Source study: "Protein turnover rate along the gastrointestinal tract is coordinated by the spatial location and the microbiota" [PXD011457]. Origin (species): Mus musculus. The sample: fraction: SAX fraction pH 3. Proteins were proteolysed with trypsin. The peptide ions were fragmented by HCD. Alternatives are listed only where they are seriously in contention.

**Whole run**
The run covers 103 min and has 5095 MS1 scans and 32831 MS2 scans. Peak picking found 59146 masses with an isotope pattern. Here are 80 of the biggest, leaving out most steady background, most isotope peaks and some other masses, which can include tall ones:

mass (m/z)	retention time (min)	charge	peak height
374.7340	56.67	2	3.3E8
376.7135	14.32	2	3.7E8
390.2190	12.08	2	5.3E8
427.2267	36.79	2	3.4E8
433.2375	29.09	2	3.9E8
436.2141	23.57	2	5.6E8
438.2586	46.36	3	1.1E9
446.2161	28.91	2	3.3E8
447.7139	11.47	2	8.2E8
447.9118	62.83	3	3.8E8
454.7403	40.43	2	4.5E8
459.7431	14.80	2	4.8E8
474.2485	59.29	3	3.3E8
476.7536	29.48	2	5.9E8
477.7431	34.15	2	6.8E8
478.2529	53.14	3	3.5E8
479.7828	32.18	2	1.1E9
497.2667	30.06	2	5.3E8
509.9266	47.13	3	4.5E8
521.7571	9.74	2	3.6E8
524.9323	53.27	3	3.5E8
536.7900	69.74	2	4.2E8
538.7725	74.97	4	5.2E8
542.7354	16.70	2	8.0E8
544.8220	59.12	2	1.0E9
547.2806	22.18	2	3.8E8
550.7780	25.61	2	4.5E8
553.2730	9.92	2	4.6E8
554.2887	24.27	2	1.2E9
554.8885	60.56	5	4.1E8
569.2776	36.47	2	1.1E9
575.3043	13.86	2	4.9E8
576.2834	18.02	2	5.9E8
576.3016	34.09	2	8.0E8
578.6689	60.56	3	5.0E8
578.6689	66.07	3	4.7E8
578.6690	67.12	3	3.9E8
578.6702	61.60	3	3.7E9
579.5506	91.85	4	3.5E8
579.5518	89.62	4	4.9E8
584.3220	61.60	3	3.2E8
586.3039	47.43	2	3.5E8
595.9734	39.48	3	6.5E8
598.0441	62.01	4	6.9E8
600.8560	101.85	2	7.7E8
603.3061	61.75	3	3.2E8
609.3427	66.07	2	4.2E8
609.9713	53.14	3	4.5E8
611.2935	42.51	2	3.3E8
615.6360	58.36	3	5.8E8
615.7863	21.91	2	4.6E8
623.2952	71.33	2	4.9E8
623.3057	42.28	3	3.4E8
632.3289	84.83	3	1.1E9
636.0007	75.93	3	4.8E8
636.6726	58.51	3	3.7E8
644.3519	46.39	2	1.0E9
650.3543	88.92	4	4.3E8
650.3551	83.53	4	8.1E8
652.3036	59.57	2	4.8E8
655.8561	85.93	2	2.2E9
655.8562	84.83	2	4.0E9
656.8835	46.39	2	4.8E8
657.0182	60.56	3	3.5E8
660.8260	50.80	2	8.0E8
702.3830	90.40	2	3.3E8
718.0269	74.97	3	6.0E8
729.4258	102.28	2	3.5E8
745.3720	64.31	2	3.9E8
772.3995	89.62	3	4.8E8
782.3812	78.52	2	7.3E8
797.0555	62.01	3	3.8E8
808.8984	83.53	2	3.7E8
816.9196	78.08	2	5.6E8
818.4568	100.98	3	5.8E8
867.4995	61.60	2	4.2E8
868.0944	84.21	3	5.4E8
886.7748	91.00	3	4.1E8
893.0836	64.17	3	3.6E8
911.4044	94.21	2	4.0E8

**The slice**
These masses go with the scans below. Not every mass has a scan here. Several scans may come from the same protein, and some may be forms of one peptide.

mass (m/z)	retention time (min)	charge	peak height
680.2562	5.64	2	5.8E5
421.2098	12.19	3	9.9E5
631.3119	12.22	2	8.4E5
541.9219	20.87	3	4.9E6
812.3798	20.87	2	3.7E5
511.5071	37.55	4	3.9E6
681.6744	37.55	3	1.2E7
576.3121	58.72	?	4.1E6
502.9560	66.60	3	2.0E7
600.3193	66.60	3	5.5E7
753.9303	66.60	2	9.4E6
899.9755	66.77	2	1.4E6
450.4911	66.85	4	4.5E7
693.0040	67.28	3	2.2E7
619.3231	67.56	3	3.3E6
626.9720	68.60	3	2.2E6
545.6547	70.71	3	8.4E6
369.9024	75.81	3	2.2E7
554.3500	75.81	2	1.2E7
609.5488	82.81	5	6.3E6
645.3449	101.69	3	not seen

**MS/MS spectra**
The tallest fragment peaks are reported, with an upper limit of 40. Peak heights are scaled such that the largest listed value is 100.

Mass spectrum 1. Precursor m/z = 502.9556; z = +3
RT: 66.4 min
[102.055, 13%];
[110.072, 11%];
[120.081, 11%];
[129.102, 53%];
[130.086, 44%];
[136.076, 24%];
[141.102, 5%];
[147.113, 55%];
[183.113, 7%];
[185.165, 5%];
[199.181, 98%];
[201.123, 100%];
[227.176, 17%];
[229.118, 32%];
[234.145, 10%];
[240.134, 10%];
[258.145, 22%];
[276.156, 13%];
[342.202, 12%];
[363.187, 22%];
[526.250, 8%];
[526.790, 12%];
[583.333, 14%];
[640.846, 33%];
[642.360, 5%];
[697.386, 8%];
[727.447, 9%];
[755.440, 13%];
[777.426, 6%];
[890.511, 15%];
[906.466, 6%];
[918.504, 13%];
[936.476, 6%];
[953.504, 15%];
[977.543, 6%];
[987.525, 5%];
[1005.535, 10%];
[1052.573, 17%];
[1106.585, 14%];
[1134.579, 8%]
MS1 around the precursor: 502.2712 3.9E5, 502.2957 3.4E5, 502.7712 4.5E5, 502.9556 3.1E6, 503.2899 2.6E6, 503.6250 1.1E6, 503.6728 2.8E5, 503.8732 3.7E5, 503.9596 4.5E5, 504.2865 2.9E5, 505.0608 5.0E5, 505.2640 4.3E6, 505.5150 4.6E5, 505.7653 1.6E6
Peak identities:
mz,ion
147.113,y1
276.156,y2
363.187,y3
526.250,y4
953.504,y8
1052.573,y9
526.790,y9++
583.333,y10++
640.846,y11++
697.386,y12++
227.176,b2
342.202,b3
129.102,y1-H2O
130.086,y1-NH3
258.145,y2-H2O
936.476,y8-NH3
199.181,a2
183.113,int(SL-H2O)
201.123,int(SL)
229.118,int(LD)
102.055,immonium E
136.076,immonium Y
Candidate: LLDIVARSLYSEK (0.99)
Source protein: Heat shock protein 75 kDa, mitochondrial (Trap1, Q9CQN1)

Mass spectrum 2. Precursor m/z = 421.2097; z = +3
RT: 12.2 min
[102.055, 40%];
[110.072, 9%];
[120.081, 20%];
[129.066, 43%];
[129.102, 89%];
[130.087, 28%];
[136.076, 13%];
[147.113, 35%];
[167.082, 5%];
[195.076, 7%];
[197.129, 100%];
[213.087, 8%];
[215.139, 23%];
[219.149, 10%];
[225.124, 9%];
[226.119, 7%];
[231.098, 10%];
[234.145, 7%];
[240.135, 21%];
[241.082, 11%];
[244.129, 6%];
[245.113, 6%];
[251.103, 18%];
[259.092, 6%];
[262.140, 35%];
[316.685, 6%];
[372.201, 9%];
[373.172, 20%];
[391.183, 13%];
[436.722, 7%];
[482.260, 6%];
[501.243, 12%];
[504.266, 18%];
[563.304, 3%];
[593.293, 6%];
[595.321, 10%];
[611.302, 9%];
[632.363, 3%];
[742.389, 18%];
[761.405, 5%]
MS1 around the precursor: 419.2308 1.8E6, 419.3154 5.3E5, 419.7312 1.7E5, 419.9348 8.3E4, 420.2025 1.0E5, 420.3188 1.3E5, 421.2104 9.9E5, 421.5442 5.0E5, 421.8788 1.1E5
Peak identities:
mz,ion
147.113,y1
262.140,y2
391.183,y3
504.266,y4
632.363,y5
316.685,y5++
761.405,y6
129.102,y1-H2O
130.087,y1-NH3
244.129,y2-H2O
245.113,y2-NH3
373.172,y3-H2O
372.201,y6-H2O++
436.722,y7-H2O++
501.243,y8-H2O++
225.124,b2-H2O
102.055,a1
215.139,a2
Candidate: EIEEEKIEDK (0.99)
Source protein: AT-rich interactive domain-containing protein 4A (Arid4a, F8VPQ2)

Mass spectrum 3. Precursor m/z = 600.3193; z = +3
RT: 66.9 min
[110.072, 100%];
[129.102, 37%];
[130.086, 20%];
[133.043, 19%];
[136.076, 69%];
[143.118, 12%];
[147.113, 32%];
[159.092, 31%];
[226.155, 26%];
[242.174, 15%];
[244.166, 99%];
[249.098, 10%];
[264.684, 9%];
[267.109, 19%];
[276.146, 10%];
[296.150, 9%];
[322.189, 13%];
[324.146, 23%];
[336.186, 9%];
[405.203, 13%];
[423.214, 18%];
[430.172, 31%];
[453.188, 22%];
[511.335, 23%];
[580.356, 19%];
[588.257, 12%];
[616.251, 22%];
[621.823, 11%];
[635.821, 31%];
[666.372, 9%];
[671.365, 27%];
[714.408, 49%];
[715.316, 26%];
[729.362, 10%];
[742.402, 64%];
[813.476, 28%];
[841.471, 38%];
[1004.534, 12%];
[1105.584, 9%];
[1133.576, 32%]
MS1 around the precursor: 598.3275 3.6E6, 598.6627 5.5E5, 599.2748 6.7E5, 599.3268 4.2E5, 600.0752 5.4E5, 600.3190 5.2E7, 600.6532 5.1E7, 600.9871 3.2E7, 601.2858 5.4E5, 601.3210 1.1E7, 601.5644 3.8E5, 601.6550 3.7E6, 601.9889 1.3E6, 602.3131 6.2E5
Peak identities:
mz,ion
147.113,y1
244.166,y2
666.372,y5
511.335,b5
671.365,b6
336.186,b6++
742.402,b7
841.471,b8
1004.534,b9
1133.576,b10
635.821,b11++
129.102,y1-H2O
130.086,y1-NH3
226.155,y2-H2O
143.118,a2
714.408,a7
813.476,a8
1105.584,a10
249.098,int(EH-H2O)
267.109,int(EH)
296.150,int(HW-CO)
324.146,int(HW)
423.214,int(HWV)
430.172,int(YEH)
453.188,int(EHW)
616.251,int(YEHW)
110.072,immonium H
133.043,immonium C(cam)
136.076,immonium Y
159.092,immonium W
Candidate: AVRALC(cam)AVYEHWVPK (0.99)
Source protein: UDP-glucose 6-dehydrogenase (Ugdh, O70475)

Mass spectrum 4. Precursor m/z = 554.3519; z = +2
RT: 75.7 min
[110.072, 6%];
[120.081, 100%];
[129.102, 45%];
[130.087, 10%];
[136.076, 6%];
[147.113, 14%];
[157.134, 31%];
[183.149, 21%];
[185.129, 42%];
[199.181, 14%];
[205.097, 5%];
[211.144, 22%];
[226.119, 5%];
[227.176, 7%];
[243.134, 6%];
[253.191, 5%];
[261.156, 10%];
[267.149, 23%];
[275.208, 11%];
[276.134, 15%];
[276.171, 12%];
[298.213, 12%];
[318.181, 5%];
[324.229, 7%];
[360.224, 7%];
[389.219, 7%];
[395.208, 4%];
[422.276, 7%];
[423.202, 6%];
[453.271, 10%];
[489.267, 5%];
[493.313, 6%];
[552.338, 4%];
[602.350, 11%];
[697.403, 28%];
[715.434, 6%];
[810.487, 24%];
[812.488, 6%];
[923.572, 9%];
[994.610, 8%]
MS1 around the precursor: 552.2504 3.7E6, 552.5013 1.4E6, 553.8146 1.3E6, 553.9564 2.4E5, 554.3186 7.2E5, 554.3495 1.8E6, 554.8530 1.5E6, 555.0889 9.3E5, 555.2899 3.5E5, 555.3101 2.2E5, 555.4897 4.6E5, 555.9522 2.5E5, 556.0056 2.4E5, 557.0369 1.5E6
Peak identities:
mz,ion
147.113,y1
275.208,y2
422.276,y3
493.313,y4
697.403,y6
810.487,y7
923.572,y8
994.610,y9
185.129,b2
298.213,b3
129.102,y1-H2O
130.087,y1-NH3
157.134,a2
199.181,int(IL-CO)
205.097,int(GF)
227.176,int(IL)
276.134,int(GFA)
276.171,int(FK)
318.181,int(LGF)
389.219,int(LGFA)
423.202,int(GFAF)
120.081,immonium F
Candidate: IAILGFAFKK (0.99)
Source protein: UDP-glucose 6-dehydrogenase (Ugdh, O70475)

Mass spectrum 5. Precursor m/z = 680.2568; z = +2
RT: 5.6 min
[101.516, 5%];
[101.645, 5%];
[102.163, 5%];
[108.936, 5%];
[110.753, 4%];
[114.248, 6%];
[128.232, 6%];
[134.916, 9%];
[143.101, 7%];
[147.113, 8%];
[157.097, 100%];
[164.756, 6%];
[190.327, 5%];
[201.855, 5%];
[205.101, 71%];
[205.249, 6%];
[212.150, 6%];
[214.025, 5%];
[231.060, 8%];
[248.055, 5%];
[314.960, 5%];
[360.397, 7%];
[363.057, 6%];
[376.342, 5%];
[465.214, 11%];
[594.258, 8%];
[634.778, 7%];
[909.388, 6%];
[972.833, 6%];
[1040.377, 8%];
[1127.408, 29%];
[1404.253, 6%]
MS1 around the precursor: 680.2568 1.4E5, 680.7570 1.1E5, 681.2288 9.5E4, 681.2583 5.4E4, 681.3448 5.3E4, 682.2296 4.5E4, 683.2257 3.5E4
Peak identities:
mz,ion
147.113,y1
465.214,y4
594.258,y5
1040.377,y9
1127.408,y10
205.101,a2
Candidate: TMSSDDEEC(cam)SAK (0.90)
Source protein: Integrator complex subunit 10 (Ints10, Q8K2A7)

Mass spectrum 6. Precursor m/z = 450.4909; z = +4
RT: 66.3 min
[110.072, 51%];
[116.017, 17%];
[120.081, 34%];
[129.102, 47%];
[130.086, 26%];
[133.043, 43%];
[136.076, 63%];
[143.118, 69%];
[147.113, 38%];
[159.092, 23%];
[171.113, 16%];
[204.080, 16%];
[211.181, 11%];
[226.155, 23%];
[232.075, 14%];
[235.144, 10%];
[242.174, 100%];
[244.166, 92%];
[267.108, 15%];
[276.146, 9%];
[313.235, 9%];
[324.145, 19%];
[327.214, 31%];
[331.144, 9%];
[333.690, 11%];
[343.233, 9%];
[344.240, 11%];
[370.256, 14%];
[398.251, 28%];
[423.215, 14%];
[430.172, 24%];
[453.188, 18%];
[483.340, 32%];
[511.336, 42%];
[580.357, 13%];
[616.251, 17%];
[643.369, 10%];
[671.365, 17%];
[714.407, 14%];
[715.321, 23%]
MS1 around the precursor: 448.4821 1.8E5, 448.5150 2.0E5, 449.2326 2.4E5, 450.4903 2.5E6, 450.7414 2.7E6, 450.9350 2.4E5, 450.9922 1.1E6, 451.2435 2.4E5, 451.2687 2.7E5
Same neutral mass as scan 3, in a different charge state. Recurring here: that scan's b5, b6, y1 and y2.
Peak identities:
mz,ion
147.113,y1
244.166,y2
343.233,y3
333.690,y5++
171.113,b2
327.214,b3
398.251,b4
511.336,b5
671.365,b6
129.102,y1-H2O
130.086,y1-NH3
226.155,y2-H2O
143.118,a2
370.256,a4
483.340,a5
643.369,a6
204.080,int(C(cam)A-CO)
232.075,int(C(cam)A)
267.108,int(EH)
324.145,int(HW)
331.144,int(C(cam)AV)
423.215,int(HWV)
430.172,int(YEH)
453.188,int(EHW)
616.251,int(YEHW)
110.072,immonium H
133.043,immonium C(cam)
136.076,immonium Y
159.092,immonium W
Candidate: AVRALC(cam)AVYEHWVPK (0.99)
Source protein: UDP-glucose 6-dehydrogenase (Ugdh, O70475)

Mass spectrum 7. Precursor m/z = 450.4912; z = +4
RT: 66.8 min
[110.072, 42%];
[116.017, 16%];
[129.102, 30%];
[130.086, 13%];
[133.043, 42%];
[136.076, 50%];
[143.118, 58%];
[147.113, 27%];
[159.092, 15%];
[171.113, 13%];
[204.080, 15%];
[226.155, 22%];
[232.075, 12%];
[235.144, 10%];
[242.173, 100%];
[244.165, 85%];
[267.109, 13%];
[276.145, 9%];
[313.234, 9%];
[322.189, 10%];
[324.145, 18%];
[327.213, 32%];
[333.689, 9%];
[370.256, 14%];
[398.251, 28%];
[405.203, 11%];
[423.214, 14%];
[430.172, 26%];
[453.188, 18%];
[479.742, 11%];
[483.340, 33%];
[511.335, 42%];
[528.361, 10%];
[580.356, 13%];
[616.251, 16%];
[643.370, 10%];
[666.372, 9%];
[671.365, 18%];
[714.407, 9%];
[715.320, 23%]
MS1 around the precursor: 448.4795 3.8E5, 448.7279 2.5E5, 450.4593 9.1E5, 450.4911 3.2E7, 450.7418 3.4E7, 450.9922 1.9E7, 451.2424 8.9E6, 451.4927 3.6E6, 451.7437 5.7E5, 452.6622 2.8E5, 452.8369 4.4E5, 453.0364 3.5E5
The same neutral mass as scan 3, in a different charge state and at about the same time. The peaks in common include that scan's b5, b6, y1, y2 and y5.
Peak identities:
mz,ion
147.113,y1
244.165,y2
666.372,y5
333.689,y5++
479.742,y7++
171.113,b2
327.213,b3
398.251,b4
511.335,b5
671.365,b6
129.102,y1-H2O
130.086,y1-NH3
226.155,y2-H2O
143.118,a2
370.256,a4
483.340,a5
643.370,a6
204.080,int(C(cam)A-CO)
232.075,int(C(cam)A)
267.109,int(EH)
324.145,int(HW)
423.214,int(HWV)
430.172,int(YEH)
453.188,int(EHW)
616.251,int(YEHW)
110.072,immonium H
133.043,immonium C(cam)
136.076,immonium Y
159.092,immonium W
Candidate: AVRALC(cam)AVYEHWVPK (0.99)
Source protein: UDP-glucose 6-dehydrogenase (Ugdh, O70475)

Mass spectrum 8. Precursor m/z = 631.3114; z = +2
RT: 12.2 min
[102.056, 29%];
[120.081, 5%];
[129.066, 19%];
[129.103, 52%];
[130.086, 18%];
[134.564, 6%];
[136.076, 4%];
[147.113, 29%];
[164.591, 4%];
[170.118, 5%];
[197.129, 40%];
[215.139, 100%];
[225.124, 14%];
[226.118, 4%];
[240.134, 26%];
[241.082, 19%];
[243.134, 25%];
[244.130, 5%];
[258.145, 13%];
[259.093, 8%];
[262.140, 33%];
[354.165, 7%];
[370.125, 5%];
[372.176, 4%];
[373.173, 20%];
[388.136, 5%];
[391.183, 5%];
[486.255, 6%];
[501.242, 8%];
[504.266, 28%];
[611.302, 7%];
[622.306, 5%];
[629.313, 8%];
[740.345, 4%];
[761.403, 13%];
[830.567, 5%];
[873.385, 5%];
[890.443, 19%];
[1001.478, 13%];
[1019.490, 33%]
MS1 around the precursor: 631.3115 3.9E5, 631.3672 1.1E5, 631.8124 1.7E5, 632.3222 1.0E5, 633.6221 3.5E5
Same neutral mass as scan 2, at another charge and at about the same time. Recurring here: scan 2's y1, y2, y3, y4 and y6.
Peak identities:
mz,ion
147.113,y1
262.140,y2
391.183,y3
504.266,y4
761.403,y6
890.443,y7
1019.490,y8
243.134,b2
372.176,b3
129.103,y1-H2O
130.086,y1-NH3
244.130,y2-H2O
373.173,y3-H2O
486.255,y4-H2O
1001.478,y8-H2O
501.242,y8-H2O++
225.124,b2-H2O
354.165,b3-H2O
740.345,b6-H2O
102.056,a1
215.139,a2
622.306,p-H2O++
240.134,int(EK-H2O)
241.082,int(EE-H2O)
258.145,int(EK)
259.093,int(EE)
370.125,int(EEE-H2O)
388.136,int(EEE)
Candidate: EIEEEKIEDK (0.98)
Source protein: AT-rich interactive domain-containing protein 4A (Arid4a, F8VPQ2)

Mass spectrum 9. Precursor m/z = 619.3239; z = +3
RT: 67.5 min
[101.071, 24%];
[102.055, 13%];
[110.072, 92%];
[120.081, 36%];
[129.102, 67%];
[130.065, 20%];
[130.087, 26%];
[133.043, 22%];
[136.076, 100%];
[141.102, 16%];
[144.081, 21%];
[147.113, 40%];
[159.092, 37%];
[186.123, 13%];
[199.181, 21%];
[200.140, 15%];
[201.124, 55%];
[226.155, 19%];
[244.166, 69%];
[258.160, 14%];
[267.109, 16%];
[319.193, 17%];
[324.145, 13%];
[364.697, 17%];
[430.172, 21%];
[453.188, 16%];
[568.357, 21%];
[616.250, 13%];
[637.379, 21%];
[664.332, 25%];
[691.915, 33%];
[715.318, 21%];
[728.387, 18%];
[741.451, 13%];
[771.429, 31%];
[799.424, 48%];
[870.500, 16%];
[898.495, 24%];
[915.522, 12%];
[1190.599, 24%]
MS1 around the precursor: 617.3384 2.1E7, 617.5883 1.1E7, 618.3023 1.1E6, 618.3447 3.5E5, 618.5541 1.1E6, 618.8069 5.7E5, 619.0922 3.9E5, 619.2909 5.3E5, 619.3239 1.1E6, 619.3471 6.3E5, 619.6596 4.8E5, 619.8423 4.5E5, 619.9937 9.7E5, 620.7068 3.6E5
Peak identities:
mz,ion
147.113,y1
244.166,y2
568.357,b5
728.387,b6
364.697,b6++
799.424,b7
898.495,b8
1190.599,b10
664.332,b11++
129.102,y1-H2O
130.087,y1-NH3
226.155,y2-H2O
101.071,a1
200.140,a2
771.429,a7
870.500,a8
267.109,int(EH)
324.145,int(HW)
430.172,int(YEH)
453.188,int(EHW)
616.250,int(YEHW)
102.055,immonium E
110.072,immonium H
133.043,immonium C(cam)
136.076,immonium Y
159.092,immonium W
Candidate: (cam)-AVRALC(cam)AVYEHWVPK (0.40)
Source protein: UDP-glucose 6-dehydrogenase (Ugdh, O70475), if the peptide is right

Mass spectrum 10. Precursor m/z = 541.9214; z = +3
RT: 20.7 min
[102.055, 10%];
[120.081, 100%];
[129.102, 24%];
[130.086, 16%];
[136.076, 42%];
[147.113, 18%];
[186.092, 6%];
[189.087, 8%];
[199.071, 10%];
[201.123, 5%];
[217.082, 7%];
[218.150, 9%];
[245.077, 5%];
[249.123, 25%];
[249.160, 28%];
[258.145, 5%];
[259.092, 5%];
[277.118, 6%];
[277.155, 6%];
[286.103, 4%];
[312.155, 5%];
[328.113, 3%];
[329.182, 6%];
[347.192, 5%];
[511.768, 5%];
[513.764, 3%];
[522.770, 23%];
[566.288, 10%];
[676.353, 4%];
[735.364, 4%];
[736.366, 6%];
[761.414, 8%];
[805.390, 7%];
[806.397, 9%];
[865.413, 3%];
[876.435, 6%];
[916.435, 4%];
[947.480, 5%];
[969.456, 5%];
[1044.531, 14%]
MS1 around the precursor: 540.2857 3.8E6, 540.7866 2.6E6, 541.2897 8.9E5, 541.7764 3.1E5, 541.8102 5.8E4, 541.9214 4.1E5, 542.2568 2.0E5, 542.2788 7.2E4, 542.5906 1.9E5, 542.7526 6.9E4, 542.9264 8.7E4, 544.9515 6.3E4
Peak identities:
mz,ion
147.113,y1
761.414,y6
876.435,y7
947.480,y8
1044.531,y9
522.770,y9++
566.288,y10++
277.118,b2
129.102,y1-H2O
130.086,y1-NH3
258.145,y2-H2O
513.764,y9-H2O++
249.123,a2
189.087,int(TS)
199.071,int(DT-H2O)
201.123,int(LS)
217.082,int(DT)
245.077,int(ED)
102.055,immonium E
120.081,immonium F
Candidate: FEDTSPADERLSEK (0.99)
Source protein: Heat shock protein 75 kDa, mitochondrial (Trap1, Q9CQN1)

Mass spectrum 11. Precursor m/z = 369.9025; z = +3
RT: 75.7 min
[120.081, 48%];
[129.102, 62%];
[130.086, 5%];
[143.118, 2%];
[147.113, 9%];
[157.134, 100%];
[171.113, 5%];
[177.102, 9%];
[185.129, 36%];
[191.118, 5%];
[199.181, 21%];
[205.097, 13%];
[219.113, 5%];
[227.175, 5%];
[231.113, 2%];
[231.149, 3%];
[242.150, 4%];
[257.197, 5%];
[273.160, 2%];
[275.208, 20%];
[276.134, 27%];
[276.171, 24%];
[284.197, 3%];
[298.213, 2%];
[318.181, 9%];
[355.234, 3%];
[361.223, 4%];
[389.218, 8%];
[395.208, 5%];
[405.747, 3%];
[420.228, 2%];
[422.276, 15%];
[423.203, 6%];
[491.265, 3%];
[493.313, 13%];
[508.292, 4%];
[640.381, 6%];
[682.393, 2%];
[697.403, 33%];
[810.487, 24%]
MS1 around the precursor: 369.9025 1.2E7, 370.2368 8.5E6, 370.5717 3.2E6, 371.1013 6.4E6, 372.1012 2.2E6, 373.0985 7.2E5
The same neutral mass as scan 4, in a different charge state and at about the same time. Recurring here: that scan's b2, b3, y1, y2, y3, y4, y6 and y7.
Peak identities:
mz,ion
147.113,y1
275.208,y2
422.276,y3
493.313,y4
640.381,y5
697.403,y6
810.487,y7
405.747,y7++
185.129,b2
298.213,b3
129.102,y1-H2O
130.086,y1-NH3
257.197,y2-H2O
157.134,a2
143.118,int(LG-CO)
171.113,int(LG)
177.102,int(GF-CO)
191.118,int(FA-CO)
199.181,int(IL-CO)
205.097,int(GF)
219.113,int(FA)
227.175,int(IL)
276.134,int(GFA)
276.171,int(FK)
284.197,int(ILG)
318.181,int(LGF)
355.234,int(AILG)
389.218,int(LGFA)
423.203,int(GFAF)
120.081,immonium F
Candidate: IAILGFAFKK (0.99)
Source protein: UDP-glucose 6-dehydrogenase (Ugdh, O70475)

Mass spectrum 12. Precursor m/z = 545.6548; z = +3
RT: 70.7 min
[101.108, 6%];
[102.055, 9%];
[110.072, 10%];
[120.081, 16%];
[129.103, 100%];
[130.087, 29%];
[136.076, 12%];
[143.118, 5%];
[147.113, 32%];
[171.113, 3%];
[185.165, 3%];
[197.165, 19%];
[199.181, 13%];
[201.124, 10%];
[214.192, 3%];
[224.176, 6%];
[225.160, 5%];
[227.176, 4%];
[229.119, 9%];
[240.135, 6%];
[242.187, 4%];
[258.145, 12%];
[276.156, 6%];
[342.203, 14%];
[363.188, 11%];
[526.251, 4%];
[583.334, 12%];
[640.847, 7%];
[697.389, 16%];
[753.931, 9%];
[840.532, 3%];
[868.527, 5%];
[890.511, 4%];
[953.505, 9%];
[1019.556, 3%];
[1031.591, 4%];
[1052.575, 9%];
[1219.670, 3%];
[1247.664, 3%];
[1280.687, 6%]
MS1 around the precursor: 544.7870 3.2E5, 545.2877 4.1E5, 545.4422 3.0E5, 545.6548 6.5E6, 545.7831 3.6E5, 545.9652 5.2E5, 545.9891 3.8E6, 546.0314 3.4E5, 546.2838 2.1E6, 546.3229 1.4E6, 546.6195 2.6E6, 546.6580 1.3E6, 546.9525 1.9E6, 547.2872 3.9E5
Against scan 1, this peptide measures about 128.10 Da heavier. Shared peaks include that scan's y2, y3, y4, y8, y9, y10++, y11++ and y12++.
Peak identities:
mz,ion
147.113,y1
276.156,y2
363.188,y3
526.251,y4
953.505,y8
1052.575,y9
583.334,y10++
1280.687,y11
640.847,y11++
697.389,y12++
753.931,y13++
242.187,b2
129.103,y1-H2O
130.087,y1-NH3
258.145,y2-H2O
224.176,b2-H2O
225.160,b2-NH3
101.108,a1
214.192,a2
143.118,int(VA-CO)
171.113,int(VA)
199.181,int(LL-CO)
201.124,int(SL)
227.176,int(LL)
229.119,int(LD)
342.203,int(LLD)
102.055,immonium E
136.076,immonium Y
Candidate: KLLDIVARSLYSEK (0.99)
Source protein: Heat shock protein 75 kDa, mitochondrial (Trap1, Q9CQN1)

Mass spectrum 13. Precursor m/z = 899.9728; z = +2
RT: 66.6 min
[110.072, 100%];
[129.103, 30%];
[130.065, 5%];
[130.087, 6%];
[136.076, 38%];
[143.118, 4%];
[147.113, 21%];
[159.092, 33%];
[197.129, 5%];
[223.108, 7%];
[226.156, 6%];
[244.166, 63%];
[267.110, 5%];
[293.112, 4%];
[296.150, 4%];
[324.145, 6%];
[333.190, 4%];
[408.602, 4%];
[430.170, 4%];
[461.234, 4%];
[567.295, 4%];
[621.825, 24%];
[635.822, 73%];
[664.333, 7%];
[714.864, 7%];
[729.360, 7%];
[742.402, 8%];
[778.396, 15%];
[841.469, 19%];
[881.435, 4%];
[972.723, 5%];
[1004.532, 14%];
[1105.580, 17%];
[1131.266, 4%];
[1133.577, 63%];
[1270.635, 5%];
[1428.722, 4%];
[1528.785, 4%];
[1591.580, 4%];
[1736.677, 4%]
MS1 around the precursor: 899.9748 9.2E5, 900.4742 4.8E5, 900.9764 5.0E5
Same neutral mass as scan 3, in a different charge state and at about the same time. The peaks in common include that scan's b7, b8, b9, b10, b11++, y1 and y2.
Peak identities:
mz,ion
147.113,y1
244.166,y2
742.402,b7
841.469,b8
1004.532,b9
1133.577,b10
567.295,b10++
1270.635,b11
635.822,b11++
778.396,b13++
129.103,y1-H2O
130.087,y1-NH3
226.156,y2-H2O
143.118,a2
1105.580,a10
197.129,int(VP)
267.110,int(EH)
293.112,int(YE)
296.150,int(HW-CO)
324.145,int(HW)
430.170,int(YEH)
110.072,immonium H
136.076,immonium Y
159.092,immonium W
Candidate: AVRALC(cam)AVYEHWVPK (0.99)
Source protein: UDP-glucose 6-dehydrogenase (Ugdh, O70475)

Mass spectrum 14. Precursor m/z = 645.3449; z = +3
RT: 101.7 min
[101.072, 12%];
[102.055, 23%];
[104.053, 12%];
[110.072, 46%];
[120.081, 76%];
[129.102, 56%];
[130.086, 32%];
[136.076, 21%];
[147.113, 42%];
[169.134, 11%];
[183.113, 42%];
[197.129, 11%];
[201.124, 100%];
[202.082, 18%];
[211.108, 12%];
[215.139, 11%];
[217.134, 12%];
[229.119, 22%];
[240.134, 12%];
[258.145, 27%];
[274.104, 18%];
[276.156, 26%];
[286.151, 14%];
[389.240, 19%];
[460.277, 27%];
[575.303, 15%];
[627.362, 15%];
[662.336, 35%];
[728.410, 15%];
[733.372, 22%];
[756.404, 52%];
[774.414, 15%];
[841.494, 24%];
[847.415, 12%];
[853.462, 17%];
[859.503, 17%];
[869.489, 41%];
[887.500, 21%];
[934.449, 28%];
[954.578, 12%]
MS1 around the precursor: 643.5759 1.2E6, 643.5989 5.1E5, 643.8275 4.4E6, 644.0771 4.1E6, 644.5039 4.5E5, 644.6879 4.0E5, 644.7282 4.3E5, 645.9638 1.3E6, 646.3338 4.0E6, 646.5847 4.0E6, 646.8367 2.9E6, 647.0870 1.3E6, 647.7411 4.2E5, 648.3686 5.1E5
Peak identities:
mz,ion
147.113,y1
276.156,y2
389.240,y3
460.277,y4
575.303,y5
662.336,y6
733.372,y7
847.415,y8
934.449,y9
853.462,y15++
229.119,b2
774.414,b6
887.500,b7
129.102,y1-H2O
130.086,y1-NH3
258.145,y2-H2O
211.108,b2-H2O
627.362,b5-H2O
756.404,b6-H2O
869.489,b7-H2O
102.055,a1
201.124,a2
859.503,a7
202.082,int(SN)
274.104,int(ASD)
286.151,int(RE)
120.081,immonium F
Candidate: EVFIRELISNASDALEK (0.99)
Source protein: Heat shock protein 75 kDa, mitochondrial (Trap1, Q9CQN1)

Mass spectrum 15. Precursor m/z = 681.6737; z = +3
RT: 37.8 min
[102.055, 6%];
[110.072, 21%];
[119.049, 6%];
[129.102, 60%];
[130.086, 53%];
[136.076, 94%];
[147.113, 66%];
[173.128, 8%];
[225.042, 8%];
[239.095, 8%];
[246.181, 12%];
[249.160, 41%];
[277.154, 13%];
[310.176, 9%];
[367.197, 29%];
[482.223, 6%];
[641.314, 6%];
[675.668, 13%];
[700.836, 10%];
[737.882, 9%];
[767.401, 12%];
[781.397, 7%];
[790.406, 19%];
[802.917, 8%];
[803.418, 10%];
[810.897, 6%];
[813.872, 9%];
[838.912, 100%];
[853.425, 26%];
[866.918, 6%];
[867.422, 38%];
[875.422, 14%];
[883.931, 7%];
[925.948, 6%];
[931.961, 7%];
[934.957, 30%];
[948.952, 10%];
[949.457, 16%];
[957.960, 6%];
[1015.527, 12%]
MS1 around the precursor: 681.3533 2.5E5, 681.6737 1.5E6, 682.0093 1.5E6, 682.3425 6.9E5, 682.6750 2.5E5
Peak identities:
mz,ion
147.113,y1
310.176,y2
367.197,y3
482.223,y4
883.931,y15++
277.154,b2
737.882,b12++
781.397,b13++
838.912,b14++
867.422,b15++
948.952,b16++
129.102,y1-H2O
130.086,y1-NH3
810.897,y14-NH3++
875.422,y15-NH3++
931.961,y16-NH3++
249.160,a2
675.668,p-H2O+++
102.055,immonium E
136.076,immonium Y
949.457,b16++ M+1
Candidate: YIEAC(cam)ARRIVQNSN(deam)GYK (0.90)
Source protein: UDP-glucose 6-dehydrogenase (Ugdh, O70475)

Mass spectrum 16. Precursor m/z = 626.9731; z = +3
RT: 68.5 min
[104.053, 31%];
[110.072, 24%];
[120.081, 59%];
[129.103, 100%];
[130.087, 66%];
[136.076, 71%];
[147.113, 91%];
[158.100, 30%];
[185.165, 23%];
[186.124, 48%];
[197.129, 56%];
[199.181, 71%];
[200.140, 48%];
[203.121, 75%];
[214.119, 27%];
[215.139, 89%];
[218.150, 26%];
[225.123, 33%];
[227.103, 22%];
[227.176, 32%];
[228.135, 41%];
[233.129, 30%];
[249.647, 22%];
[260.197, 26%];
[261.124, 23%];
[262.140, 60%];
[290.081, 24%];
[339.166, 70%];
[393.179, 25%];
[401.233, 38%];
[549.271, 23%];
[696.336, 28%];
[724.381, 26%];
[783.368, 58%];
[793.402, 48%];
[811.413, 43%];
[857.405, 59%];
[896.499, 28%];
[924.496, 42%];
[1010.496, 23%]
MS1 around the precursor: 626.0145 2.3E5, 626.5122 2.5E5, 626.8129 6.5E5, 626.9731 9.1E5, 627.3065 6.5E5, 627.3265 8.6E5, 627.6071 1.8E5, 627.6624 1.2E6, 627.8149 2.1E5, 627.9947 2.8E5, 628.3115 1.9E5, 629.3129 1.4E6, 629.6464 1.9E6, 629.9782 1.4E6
Peak identities:
mz,ion
147.113,y1
262.140,y2
393.179,y3
261.124,y4++
227.176,b2
129.103,y1-H2O
130.087,y1-NH3
199.181,a2
104.053,immonium M
Candidate: ILNVVGMRC(cam)EWQMDK (0.90)
Source protein: Integrator complex subunit 10 (Ints10, Q8K2A7)
Probably co-isolated: RMLPPESLVPYYTDAK/3 at m/z 627.33, with y2 218.150, b3 401.233, b6 724.381, b7 811.413, y7 857.405, b8 924.496

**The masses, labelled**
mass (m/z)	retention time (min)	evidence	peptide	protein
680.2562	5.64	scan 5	TMSSDDEEC(cam)SAK	Ints10
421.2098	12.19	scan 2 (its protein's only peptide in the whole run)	EIEEEKIEDK	Arid4a (rests on one peptide)
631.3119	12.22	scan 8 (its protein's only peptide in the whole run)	EIEEEKIEDK	Arid4a (rests on one peptide)
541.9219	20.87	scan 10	FEDTSPADERLSEK	Trap1
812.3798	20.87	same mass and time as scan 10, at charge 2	FEDTSPADERLSEK	Trap1
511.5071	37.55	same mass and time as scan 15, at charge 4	YIEAC(cam)ARRIVQNSN(deam)GYK	Ugdh
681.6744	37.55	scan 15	YIEAC(cam)ARRIVQNSN(deam)GYK	Ugdh
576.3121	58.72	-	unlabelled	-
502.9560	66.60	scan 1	LLDIVARSLYSEK	Trap1
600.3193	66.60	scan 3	AVRALC(cam)AVYEHWVPK	Ugdh
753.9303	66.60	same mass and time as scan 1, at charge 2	LLDIVARSLYSEK	Trap1
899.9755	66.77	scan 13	AVRALC(cam)AVYEHWVPK	Ugdh
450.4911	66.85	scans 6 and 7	AVRALC(cam)AVYEHWVPK	Ugdh
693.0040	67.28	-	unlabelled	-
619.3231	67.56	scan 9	(cam)-AVRALC(cam)AVYEHWVPK (only a guess)	Ugdh, if the peptide is right
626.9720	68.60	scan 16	ILNVVGMRC(cam)EWQMDK	Ints10
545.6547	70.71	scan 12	KLLDIVARSLYSEK	Trap1
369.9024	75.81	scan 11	IAILGFAFKK	Ugdh
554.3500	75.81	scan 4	IAILGFAFKK	Ugdh
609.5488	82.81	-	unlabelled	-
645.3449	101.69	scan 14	EVFIRELISNASDALEK	Trap1

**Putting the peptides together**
- Scans 1, 10, 12 and 14: 4 peptides of Heat shock protein 75 kDa, mitochondrial (Trap1, Q9CQN1). These scans cover residues 98-128 and 566-579 of its 706 residues.
- Scans 3, 4, 6, 7, 11, 13 and 15: 3 peptides of UDP-glucose 6-dehydrogenase (Ugdh, O70475). These scans cover residues 108-124, 191-205 and 331-340 of its 493 residues. Scan 9 may belong here too.
- Scans 5 and 16: 2 peptides of Integrator complex subunit 10 (Ints10, Q8K2A7). These scans cover residues 262-276 and 379-390 of its 710 residues.